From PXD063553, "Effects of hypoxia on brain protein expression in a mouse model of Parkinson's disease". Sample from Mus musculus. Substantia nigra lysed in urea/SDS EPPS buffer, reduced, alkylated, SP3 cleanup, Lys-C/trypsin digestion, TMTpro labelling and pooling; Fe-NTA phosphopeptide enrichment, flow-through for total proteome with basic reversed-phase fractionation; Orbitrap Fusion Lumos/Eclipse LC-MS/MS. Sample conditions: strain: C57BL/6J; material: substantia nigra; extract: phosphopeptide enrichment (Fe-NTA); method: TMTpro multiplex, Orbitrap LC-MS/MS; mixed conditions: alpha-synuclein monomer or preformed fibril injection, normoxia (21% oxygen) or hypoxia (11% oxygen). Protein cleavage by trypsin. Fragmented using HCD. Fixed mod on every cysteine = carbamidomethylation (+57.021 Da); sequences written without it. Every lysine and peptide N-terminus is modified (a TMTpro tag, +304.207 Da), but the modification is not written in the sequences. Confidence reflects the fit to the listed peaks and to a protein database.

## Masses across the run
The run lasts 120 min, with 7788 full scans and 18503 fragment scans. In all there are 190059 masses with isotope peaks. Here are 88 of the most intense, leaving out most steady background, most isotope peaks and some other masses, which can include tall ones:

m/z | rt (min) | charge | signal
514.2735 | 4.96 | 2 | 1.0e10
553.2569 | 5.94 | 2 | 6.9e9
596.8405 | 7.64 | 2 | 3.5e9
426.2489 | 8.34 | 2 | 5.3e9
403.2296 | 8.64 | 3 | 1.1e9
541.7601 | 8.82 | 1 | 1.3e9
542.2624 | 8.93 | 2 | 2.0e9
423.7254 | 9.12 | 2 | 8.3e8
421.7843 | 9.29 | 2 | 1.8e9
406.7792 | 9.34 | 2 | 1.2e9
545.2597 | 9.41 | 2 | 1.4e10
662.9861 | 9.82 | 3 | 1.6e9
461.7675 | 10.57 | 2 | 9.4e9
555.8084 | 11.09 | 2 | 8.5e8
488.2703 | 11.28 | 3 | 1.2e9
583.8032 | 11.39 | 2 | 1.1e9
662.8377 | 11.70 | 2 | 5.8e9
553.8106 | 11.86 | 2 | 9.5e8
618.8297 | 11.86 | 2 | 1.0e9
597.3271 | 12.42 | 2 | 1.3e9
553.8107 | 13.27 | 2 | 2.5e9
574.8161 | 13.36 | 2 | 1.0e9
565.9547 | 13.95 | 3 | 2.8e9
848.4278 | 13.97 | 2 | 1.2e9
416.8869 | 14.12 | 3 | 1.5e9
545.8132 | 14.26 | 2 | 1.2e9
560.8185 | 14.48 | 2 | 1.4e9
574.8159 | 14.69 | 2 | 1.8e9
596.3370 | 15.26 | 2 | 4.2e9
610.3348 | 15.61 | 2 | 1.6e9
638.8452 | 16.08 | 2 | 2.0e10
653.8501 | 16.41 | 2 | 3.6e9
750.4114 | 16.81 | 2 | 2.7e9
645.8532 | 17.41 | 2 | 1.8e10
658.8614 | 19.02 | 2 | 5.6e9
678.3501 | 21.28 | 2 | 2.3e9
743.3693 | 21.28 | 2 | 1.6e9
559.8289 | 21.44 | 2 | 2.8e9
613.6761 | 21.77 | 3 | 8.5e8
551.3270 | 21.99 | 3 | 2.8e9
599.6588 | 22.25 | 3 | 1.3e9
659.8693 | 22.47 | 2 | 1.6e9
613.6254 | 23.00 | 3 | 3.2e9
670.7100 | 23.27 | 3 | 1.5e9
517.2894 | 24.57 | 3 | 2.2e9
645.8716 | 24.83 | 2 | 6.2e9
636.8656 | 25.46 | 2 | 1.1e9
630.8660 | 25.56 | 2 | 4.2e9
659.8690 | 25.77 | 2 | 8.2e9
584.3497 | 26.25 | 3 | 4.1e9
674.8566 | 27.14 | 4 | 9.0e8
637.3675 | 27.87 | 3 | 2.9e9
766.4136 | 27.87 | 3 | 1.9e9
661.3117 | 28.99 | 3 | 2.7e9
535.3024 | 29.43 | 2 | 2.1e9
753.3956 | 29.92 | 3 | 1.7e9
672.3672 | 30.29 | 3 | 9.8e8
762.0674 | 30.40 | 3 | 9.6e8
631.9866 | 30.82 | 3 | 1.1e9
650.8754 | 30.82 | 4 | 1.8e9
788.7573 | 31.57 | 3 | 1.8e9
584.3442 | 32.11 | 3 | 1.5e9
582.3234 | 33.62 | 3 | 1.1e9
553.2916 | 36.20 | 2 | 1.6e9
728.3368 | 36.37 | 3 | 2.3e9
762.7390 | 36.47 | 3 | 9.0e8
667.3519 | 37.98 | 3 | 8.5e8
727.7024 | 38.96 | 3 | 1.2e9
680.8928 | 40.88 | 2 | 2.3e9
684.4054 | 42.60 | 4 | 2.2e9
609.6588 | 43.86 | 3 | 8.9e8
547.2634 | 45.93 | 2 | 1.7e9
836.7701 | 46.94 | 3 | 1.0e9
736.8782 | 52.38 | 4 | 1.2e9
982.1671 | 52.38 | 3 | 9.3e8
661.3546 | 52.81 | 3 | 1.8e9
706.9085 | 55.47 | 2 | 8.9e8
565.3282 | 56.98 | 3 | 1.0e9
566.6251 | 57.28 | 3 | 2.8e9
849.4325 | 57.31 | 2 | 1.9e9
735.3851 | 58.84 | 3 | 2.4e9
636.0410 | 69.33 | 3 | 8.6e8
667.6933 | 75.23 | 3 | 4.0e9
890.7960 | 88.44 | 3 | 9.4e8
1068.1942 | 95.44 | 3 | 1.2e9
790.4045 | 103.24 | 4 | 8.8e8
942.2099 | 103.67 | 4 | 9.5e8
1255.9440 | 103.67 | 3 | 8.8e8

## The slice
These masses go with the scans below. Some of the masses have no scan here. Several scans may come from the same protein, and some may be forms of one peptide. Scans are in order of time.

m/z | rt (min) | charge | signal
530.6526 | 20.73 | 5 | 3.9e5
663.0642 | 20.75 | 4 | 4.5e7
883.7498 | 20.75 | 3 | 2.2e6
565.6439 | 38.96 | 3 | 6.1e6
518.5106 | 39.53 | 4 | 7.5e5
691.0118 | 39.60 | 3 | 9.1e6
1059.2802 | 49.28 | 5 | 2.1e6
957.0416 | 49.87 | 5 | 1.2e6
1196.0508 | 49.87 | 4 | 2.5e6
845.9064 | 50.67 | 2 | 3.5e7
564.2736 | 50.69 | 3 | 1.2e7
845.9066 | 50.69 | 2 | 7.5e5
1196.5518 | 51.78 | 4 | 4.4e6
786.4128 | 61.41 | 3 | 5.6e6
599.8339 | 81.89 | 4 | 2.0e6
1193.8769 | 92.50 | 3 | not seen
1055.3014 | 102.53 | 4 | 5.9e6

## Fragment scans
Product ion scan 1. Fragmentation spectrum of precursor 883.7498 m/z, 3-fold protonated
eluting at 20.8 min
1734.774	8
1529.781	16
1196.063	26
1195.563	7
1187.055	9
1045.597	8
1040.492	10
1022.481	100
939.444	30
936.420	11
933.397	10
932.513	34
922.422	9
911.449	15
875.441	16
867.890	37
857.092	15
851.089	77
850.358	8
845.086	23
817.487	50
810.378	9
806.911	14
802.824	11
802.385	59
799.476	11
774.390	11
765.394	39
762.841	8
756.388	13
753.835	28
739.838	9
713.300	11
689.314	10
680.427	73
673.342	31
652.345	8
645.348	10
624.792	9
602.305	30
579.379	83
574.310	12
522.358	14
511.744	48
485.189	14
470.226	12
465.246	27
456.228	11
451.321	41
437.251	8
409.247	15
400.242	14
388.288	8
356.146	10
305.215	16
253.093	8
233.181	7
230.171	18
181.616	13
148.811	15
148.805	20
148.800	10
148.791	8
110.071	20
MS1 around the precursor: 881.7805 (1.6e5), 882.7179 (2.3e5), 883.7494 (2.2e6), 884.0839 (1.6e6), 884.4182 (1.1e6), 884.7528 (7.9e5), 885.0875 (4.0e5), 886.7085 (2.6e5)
Identified fragments: 451.321: y1+ | 522.358: y2+ | 579.379: y3+ | 680.427: y4+ | 817.487: y5+ | 409.247: y5++ | 932.513: y6+ | 1045.597: y7+ | 652.345: y9++ | 1529.781: y11+ | 765.394: y11++ | 465.246: b1+ | 602.305: b2+ | 673.342: b3+ | 802.385: b4+ | 939.444: b5+ | 470.226: b5++ | 802.824: b10++ | 799.476: y5-H2O+ | 400.242: y5-H2O++ | 756.388: y11-H2O++ | 806.911: y12-H3PO4++ | 875.441: y13-H3PO4++ | 1022.481: b6-H3PO4+ | 511.744: b6-H3PO4++ | 624.792: b8-H3PO4++ | 689.314: b9-H3PO4++ | 753.835: b10-H3PO4++ | 810.378: b11-H3PO4++ | 850.358: b11-H2O++ | 1734.774: b12-H3PO4+ | 867.890: b12-H3PO4++ | 936.420: b13-H3PO4++ | 437.251: a1+ | 574.310: a2+ | 645.348: a3+ | 774.390: a4+ | 911.449: a5+ | 851.089: precursor-H3PO4+++ | 253.093: int DH | 356.146: int PEE | 485.189: int PEEE | 713.300: int PEEEID | 110.071: imm. H | 305.215: intact tag
Best candidate: CHAEHT[Phospho]PEEEIDHTGAK
Certainty: near certain
Lower-ranked matches: -

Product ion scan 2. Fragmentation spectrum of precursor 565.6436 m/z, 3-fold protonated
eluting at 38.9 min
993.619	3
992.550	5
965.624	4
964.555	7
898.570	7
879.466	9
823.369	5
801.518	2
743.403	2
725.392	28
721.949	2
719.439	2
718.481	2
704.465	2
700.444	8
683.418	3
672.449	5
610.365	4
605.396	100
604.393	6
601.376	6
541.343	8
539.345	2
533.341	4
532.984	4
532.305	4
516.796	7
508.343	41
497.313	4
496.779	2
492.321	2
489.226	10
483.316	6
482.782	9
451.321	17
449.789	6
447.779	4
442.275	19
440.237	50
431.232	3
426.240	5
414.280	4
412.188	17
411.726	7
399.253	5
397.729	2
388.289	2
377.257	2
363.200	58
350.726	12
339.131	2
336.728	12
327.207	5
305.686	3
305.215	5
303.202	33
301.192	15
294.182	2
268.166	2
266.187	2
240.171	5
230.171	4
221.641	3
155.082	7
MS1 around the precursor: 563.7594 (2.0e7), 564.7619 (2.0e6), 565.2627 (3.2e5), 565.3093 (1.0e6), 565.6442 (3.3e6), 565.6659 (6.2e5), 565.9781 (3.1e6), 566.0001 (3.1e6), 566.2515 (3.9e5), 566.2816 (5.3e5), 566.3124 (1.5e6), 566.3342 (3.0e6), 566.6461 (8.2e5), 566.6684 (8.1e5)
Identified fragments: 451.321: y1+ | 508.343: y2+ | 605.396: y3+ | 303.202: y3++ | 718.481: y4+ | 442.275: b1+ | 221.641: b1++ | 541.343: b2+ | 823.369: b4+ | 412.188: b4++ | 489.226: b6++ | 610.365: b3-H3PO4+ | 305.686: b3-H3PO4++ | 725.392: b4-H3PO4+ | 363.200: b4-H3PO4++ | 411.726: b5-H3PO4++ | 879.466: b6-H3PO4+ | 440.237: b6-H3PO4++ | 992.550: b7-H3PO4+ | 496.779: b7-H3PO4++ | 414.280: a1+ | 532.984: precursor-H3PO4+++ | 155.082: int PG | 268.166: int PGL | 305.215: intact tag
Best candidate: HVS[Phospho]DPGLPGK
Certainty: near certain
Lower-ranked matches: -

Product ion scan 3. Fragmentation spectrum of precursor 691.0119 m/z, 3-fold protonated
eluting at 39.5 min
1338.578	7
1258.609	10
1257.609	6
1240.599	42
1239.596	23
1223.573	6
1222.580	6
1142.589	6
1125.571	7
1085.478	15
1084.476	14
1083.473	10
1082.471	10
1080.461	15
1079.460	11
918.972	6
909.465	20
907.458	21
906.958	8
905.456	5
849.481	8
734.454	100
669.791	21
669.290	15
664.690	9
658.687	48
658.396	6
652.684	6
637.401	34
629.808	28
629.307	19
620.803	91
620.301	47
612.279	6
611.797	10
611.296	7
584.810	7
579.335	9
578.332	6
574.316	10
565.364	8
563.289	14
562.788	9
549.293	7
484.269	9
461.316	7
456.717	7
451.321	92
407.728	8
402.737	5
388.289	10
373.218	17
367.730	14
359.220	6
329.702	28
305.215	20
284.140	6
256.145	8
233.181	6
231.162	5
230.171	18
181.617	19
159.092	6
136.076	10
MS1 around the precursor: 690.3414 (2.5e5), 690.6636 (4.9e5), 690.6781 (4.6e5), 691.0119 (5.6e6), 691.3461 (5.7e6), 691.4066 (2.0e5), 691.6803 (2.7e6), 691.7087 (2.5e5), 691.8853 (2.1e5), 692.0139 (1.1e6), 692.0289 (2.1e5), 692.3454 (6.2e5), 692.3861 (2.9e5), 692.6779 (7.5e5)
Identified fragments: 451.321: y1+ | 637.401: y2+ | 734.454: y3+ | 367.730: y3++ | 849.481: y4+ | 461.316: b1+ | 231.162: b1++ | 669.290: b8++ | 359.220: y3-NH3++ | 658.396: b3-H3PO4+ | 329.702: b3-H3PO4++ | 373.218: b4-H3PO4++ | 456.717: b5-H2O++ | 562.788: b7-H3PO4++ | 1239.596: b8-H3PO4+ | 620.301: b8-H3PO4++ | 256.145: int PW-CO | 284.140: int PW | 136.076: imm. Y | 159.092: imm. W | 305.215: intact tag | 669.791: b8++ isotope
Best candidate: RQS[Phospho]SSYEDPWK
Certainty: very likely
Lower-ranked matches: -

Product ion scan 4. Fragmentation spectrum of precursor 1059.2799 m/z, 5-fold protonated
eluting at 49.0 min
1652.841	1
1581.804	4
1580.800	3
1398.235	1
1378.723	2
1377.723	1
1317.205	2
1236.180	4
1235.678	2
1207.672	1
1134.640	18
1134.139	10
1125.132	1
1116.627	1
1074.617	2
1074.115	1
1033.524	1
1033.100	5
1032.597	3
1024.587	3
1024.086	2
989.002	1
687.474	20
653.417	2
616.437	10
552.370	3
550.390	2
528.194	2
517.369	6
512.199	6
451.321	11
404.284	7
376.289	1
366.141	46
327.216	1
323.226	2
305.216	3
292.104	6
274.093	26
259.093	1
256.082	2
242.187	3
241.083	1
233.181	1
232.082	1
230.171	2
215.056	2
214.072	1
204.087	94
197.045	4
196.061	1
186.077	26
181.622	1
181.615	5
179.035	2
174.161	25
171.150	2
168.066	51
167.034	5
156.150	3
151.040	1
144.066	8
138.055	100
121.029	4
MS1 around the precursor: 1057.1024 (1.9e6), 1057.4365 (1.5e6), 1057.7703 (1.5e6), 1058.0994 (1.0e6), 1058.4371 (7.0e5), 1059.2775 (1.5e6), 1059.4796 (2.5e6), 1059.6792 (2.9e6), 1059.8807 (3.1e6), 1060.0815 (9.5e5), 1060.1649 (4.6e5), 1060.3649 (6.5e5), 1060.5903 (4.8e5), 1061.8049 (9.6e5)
Identified fragments: 451.321: y1+ | 552.370: y2+ | 653.417: y3+ | 327.216: y3++ | 1377.723: y10+ | 404.284: b1+ | 517.369: b2+ | 616.437: b3+ | 687.474: b4+ | 376.289: a1+ | 138.055: HexNAc fragment | 144.066: HexNAc fragment | 168.066: HexNAc-2H2O | 186.077: HexNAc-H2O | 204.087: HexNAc | 274.093: NeuAc-H2O | 292.104: NeuAc | 366.141: HexHexNAc | 512.199: HexHexNAcFuc | 528.194: Hex2HexNAc | 1032.597: Y0++ | 1134.139: Y1++ | 1235.678: Y2++ | 241.083: int EE-H2O | 259.093: int EE | 305.216: intact tag | 1033.100: Y0++ isotope | 1134.640: Y1++ isotope | 1236.180: Y2++ isotope
Best candidate: VLVAPPSEEANTTK carrying about 3227 Da of N-glycan of unsettled composition, taking the precursor as the M+1 isotope peak
Certainty: very likely
Lower-ranked matches: -

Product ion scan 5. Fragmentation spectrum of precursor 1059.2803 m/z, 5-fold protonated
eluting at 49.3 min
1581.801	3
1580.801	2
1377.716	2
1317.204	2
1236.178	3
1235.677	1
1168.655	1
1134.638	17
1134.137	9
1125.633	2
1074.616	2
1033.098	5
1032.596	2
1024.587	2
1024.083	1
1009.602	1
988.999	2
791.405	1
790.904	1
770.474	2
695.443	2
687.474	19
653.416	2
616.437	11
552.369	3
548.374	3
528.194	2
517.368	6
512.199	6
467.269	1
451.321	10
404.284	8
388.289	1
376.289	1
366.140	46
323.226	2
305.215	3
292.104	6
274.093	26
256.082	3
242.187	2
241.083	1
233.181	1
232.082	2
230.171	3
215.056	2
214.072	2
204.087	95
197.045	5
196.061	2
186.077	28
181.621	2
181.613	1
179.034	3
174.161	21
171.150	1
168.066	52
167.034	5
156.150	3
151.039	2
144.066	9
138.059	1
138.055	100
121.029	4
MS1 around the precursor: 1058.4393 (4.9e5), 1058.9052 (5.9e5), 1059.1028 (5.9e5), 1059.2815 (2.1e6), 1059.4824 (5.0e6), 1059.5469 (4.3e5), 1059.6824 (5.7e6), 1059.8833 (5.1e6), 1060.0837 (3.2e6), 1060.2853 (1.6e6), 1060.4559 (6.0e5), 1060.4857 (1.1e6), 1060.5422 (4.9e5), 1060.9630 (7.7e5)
Identified fragments: 451.321: y1+ | 552.369: y2+ | 653.416: y3+ | 1377.716: y10+ | 404.284: b1+ | 517.368: b2+ | 616.437: b3+ | 687.474: b4+ | 376.289: a1+ | 138.055: HexNAc fragment | 144.066: HexNAc fragment | 168.066: HexNAc-2H2O | 186.077: HexNAc-H2O | 204.087: HexNAc | 274.093: NeuAc-H2O | 292.104: NeuAc | 366.140: HexHexNAc | 512.199: HexHexNAcFuc | 528.194: Hex2HexNAc | 1032.596: Y0++ | 1134.137: Y1++ | 1235.677: Y2++ | 305.215: intact tag | 1134.638: Y1++ isotope | 1236.178: Y2++ isotope
Best candidate: VLVAPPSEEANTTK, glycosylated (about 3227 Da of glycan, composition uncertain), taking the precursor as the M+1 isotope peak
Certainty: very likely
Lower-ranked matches: -

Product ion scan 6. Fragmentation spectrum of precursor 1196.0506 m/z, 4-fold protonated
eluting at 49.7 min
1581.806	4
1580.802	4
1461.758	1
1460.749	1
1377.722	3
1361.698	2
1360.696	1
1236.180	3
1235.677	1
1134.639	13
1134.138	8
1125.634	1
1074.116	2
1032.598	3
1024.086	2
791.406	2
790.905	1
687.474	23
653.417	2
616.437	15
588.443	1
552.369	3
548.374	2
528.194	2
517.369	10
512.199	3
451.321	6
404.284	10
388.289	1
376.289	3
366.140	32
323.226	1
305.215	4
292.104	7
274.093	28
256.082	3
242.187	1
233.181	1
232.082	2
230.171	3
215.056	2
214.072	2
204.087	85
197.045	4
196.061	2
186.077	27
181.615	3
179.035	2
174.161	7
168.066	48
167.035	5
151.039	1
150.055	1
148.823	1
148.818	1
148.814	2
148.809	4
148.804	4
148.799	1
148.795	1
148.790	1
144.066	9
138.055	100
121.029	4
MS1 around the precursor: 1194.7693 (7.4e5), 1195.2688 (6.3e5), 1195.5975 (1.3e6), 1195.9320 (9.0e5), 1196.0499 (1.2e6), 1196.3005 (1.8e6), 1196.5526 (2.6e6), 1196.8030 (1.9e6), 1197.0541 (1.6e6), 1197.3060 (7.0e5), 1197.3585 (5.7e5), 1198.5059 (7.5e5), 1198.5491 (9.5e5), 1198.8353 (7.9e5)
Identified fragments: 451.321: y1+ | 552.369: y2+ | 653.417: y3+ | 1377.722: y10+ | 404.284: b1+ | 517.369: b2+ | 616.437: b3+ | 687.474: b4+ | 1360.696: y10-NH3+ | 376.289: a1+ | 588.443: a3+ | 138.055: HexNAc fragment | 144.066: HexNAc fragment | 168.066: HexNAc-2H2O | 186.077: HexNAc-H2O | 204.087: HexNAc | 274.093: NeuAc-H2O | 292.104: NeuAc | 366.140: HexHexNAc | 512.199: HexHexNAcFuc | 528.194: Hex2HexNAc | 1032.598: Y0++ | 1134.138: Y1++ | 1235.677: Y2++ | 305.215: intact tag | 1134.639: Y1++ isotope | 1236.180: Y2++ isotope | 1361.698: y10-NH3+ isotope
Best candidate: VLVAPPSEEAN[Glycan:HexNAc5Hex6Fuc1NeuAc2]TTK selected as M+1
Certainty: very likely
Lower-ranked matches: -

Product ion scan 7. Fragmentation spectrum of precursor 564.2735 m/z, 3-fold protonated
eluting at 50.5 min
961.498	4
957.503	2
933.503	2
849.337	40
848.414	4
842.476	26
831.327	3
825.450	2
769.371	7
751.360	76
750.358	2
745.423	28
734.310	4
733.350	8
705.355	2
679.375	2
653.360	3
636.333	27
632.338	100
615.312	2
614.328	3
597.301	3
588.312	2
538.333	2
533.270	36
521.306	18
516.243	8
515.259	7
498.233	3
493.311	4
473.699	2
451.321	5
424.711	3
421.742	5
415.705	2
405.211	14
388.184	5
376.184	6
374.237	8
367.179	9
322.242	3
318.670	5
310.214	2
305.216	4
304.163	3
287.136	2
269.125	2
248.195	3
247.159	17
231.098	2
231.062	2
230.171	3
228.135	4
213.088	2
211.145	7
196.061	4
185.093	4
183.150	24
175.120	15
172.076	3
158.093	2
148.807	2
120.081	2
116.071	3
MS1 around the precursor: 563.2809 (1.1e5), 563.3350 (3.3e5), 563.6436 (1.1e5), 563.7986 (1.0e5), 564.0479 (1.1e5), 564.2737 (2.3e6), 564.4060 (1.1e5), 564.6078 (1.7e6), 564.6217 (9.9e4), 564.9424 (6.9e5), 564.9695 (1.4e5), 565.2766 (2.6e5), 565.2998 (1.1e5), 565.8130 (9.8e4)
Identified fragments: 175.120: y1+ | 304.163: y2+ | 405.211: y3+ | 533.270: y4+ | 632.338: y5+ | 745.423: y6+ | 842.476: y7+ | 421.742: y7++ | 957.503: y8+ | 734.310: b3+ | 849.337: b4+ | 158.093: y1-NH3+ | 287.136: y2-NH3+ | 388.184: y3-NH3+ | 515.259: y4-H2O+ | 516.243: y4-NH3+ | 614.328: y5-H2O+ | 615.312: y5-NH3+ | 825.450: y7-NH3+ | 521.306: b2-H3PO4+ | 636.333: b3-H3PO4+ | 751.360: b4-H3PO4+ | 831.327: b4-H2O+ | 848.414: b5-H3PO4+ | 961.498: b6-H3PO4+ | 183.150: int PI-CO | 185.093: int DP-CO | 211.145: int PI | 213.088: int DP | 228.135: int VQ | 231.062: int DD | 231.098: int TE | 310.214: int PIV | 120.081: imm. F | 305.216: intact tag
Best candidate: S[Phospho]FDDPIVQTER
Certainty: near certain
Lower-ranked matches: -

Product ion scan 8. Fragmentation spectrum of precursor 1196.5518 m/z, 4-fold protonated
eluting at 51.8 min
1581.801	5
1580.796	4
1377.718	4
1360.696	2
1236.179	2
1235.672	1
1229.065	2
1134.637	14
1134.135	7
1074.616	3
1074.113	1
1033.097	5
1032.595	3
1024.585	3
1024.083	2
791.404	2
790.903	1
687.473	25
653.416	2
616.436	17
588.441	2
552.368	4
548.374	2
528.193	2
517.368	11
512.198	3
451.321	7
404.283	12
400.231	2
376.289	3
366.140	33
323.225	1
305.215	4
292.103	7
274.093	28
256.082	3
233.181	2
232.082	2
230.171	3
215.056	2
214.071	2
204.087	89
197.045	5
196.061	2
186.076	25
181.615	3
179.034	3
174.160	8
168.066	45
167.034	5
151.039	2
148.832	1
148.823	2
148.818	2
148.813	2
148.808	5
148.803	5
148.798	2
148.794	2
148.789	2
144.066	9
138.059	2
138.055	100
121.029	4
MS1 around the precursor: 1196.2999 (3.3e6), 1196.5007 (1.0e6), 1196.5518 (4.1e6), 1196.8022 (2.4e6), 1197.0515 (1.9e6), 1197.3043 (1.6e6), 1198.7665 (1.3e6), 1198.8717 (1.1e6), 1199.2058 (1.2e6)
Identified fragments: 451.321: y1+ | 552.368: y2+ | 653.416: y3+ | 1377.718: y10+ | 404.283: b1+ | 517.368: b2+ | 616.436: b3+ | 687.473: b4+ | 1360.696: y10-NH3+ | 376.289: a1+ | 588.441: a3+ | 138.055: HexNAc fragment | 144.066: HexNAc fragment | 168.066: HexNAc-2H2O | 186.076: HexNAc-H2O | 204.087: HexNAc | 366.140: HexHexNAc | 528.193: Hex2HexNAc | 1032.595: Y0++ | 1134.135: Y1++ | 1235.672: Y2++ | 305.215: intact tag | 1033.097: Y0++ isotope | 1134.637: Y1++ isotope | 1236.179: Y2++ isotope
Best candidate: VLVAPPSEEANTTK carrying about 2718 Da of N-glycan of unsettled composition, taking the precursor as the M+1 isotope peak
Certainty: very likely
Lower-ranked matches: -

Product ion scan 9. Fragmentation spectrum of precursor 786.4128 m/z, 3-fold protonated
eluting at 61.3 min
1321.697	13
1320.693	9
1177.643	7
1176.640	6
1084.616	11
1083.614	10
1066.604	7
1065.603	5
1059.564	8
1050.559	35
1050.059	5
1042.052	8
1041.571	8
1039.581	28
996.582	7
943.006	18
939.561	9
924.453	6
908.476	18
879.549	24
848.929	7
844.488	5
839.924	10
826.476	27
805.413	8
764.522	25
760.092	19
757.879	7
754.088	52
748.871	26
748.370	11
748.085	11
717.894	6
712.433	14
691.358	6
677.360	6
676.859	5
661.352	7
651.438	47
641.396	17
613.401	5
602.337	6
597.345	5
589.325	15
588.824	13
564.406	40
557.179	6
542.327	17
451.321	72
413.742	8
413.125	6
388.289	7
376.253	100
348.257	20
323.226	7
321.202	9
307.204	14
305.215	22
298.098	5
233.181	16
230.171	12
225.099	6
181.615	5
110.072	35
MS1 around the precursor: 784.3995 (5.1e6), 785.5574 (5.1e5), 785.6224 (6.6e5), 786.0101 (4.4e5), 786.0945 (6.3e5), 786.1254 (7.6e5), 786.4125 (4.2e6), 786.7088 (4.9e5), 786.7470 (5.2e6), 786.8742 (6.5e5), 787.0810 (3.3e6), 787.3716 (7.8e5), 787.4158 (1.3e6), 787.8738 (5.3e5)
Identified fragments: 451.321: y1+ | 564.406: y2+ | 651.438: y3+ | 764.522: y4+ | 879.549: y5+ | 1039.581: y6+ | 1176.640: y7+ | 588.824: y7++ | 1320.693: y9+ | 376.253: b1+ | 924.453: b6+ | 542.327: b3-H3PO4+ | 641.396: b4-H3PO4+ | 712.433: b5-H3PO4+ | 826.476: b6-H3PO4+ | 939.561: b7-H3PO4+ | 996.582: b8-H3PO4+ | 1083.614: b9-H3PO4+ | 748.370: b12-H3PO4++ | 348.257: a1+ | 225.099: int SH | 298.098: int HC | 413.125: int HCD | 110.072: imm. H | 305.215: intact tag | 589.325: y7++ isotope | 1084.616: b9-H3PO4+ isotope | 1177.643: y7+ isotope | 1321.697: y9+ isotope
Best candidate: APS[Phospho]VANIGSHCDLSLK
Certainty: near certain
Lower-ranked matches: -

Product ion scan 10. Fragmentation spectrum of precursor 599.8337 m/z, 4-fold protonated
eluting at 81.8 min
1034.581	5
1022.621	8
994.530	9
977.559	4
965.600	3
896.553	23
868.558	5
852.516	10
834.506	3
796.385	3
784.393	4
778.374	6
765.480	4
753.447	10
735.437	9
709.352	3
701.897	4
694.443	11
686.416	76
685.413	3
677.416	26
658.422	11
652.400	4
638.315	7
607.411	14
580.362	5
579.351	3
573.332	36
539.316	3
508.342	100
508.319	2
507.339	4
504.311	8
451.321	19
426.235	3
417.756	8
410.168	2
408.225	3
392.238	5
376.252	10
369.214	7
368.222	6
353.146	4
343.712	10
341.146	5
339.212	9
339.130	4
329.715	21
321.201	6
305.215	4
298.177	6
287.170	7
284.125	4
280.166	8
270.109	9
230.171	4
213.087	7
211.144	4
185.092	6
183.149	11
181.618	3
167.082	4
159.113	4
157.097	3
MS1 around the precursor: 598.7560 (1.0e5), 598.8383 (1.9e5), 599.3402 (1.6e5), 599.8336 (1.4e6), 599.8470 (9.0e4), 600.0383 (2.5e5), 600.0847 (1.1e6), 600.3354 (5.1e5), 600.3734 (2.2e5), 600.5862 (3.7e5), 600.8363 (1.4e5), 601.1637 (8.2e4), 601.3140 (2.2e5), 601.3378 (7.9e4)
Identified fragments: 451.321: y1+ | 508.342: y2+ | 607.411: y3+ | 694.443: y4+ | 765.480: y5+ | 977.559: y7+ | 1034.581: y8+ | 701.897: y12++ | 376.252: b1+ | 504.311: b2+ | 784.393: b4+ | 994.530: b6+ | 677.416: y4-NH3+ | 339.212: y4-NH3++ | 573.332: b3-H3PO4+ | 686.416: b4-H3PO4+ | 896.553: b6-H3PO4+ | 157.097: int VG | 167.082: int PS-H2O | 183.149: int LP-CO | 185.092: int PS | 211.144: int LP | 213.087: int PD | 270.109: int GPD | 280.166: int LPS-H2O | 284.125: int PDA | 298.177: int LPS | 341.146: int AGPD | 369.214: int PSLA | 426.235: int PSLAG | 579.351: int PLPSLA | 305.215: intact tag
Best candidate: AQS[Phospho]LPLPSLAGPDASVGK
Certainty: near certain
Lower-ranked matches: -

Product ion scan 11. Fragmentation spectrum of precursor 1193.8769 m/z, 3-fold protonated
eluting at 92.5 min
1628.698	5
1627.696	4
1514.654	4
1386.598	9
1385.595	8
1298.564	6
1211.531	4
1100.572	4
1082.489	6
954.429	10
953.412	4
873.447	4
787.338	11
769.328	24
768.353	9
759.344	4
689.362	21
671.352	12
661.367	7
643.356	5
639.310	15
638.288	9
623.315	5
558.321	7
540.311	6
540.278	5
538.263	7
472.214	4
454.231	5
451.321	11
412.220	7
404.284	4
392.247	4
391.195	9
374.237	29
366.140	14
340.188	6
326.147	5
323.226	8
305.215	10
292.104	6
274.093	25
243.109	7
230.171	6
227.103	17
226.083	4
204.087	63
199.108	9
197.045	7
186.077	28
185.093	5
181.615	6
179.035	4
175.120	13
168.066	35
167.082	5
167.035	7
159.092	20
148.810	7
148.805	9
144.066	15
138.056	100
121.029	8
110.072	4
Identified fragments: 175.120: y1+ | 391.195: y3+ | 538.263: y4+ | 639.310: y5+ | 768.353: y6+ | 954.429: y7+ | 1082.489: y8+ | 1211.531: y9+ | 1298.564: y10+ | 1385.595: y11+ | 1627.696: y13+ | 472.214: b1+ | 787.338: b4+ | 558.321: b3-H3PO4+ | 638.288: b3-H2O+ | 689.362: b4-H3PO4+ | 769.328: b4-H2O+ | 873.447: b6-H3PO4+ | 953.412: b6-H2O+ | 1100.572: b8-H3PO4+ | 759.344: a4+ | 340.188: int PEL | 412.220: int PSLN | 454.231: int PELN | 540.278: int PSLNQ | 159.092: imm. W | 305.215: intact tag | 1386.598: y11+ isotope | 1628.698: y13+ isotope
Best candidate: S[Phospho]PSMPSLNQTWPELNQSSEQWETFSER
Certainty: near certain
Lower-ranked matches: -

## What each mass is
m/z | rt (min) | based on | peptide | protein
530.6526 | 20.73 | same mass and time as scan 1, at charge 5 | CHAEHT[Phospho]PEEEIDHTGAK | Hspa4l
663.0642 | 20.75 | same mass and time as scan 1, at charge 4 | CHAEHT[Phospho]PEEEIDHTGAK | Hspa4l
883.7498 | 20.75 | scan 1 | CHAEHT[Phospho]PEEEIDHTGAK | Hspa4l
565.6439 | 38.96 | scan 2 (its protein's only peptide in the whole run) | HVS[Phospho]DPGLPGK | Kcnh7 (rests on one peptide)
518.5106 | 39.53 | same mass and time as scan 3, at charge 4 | RQS[Phospho]SSYEDPWK | Reps1
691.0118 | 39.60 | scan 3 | RQS[Phospho]SSYEDPWK | Reps1
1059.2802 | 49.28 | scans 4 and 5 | VLVAPPSEEANTTK, glycosylated (about 3227 Da of glycan, composition uncertain), taking the precursor as the M+1 isotope peak | Slc1a2
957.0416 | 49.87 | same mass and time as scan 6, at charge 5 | VLVAPPSEEAN[Glycan:HexNAc5Hex6Fuc1NeuAc2]TTK selected as M+1 | Slc1a2
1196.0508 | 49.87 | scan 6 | VLVAPPSEEAN[Glycan:HexNAc5Hex6Fuc1NeuAc2]TTK selected as M+1 | Slc1a2
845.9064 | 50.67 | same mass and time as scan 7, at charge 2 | S[Phospho]FDDPIVQTER | Hspa4l
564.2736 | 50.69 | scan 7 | S[Phospho]FDDPIVQTER | Hspa4l
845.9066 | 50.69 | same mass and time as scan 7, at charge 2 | S[Phospho]FDDPIVQTER | Hspa4l
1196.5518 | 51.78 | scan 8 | VLVAPPSEEANTTK with an N-glycan of about 2718 Da, composition not settled, taking the precursor as the M+1 isotope peak | Slc1a2
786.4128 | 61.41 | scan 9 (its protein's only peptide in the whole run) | APS[Phospho]VANIGSHCDLSLK | Flna (rests on one peptide)
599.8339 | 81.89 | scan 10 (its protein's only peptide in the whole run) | AQS[Phospho]LPLPSLAGPDASVGK | Sptb (rests on one peptide)
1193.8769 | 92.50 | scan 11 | S[Phospho]PSMPSLNQTWPELNQSSEQWETFSER | Reps1
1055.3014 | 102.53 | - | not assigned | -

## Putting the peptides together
- Scans 1 and 7: 2 peptides of Heat shock 70 kDa protein 4L (Hspa4l, P48722). These scans cover residues 74-84 and 540-556 of its 838 residues.
- Scans 3 and 11: 2 peptides of RalBP1-associated Eps domain-containing protein 1 (Reps1, O54916). These scans cover residues 270-280 and 401-427 of its 795 residues.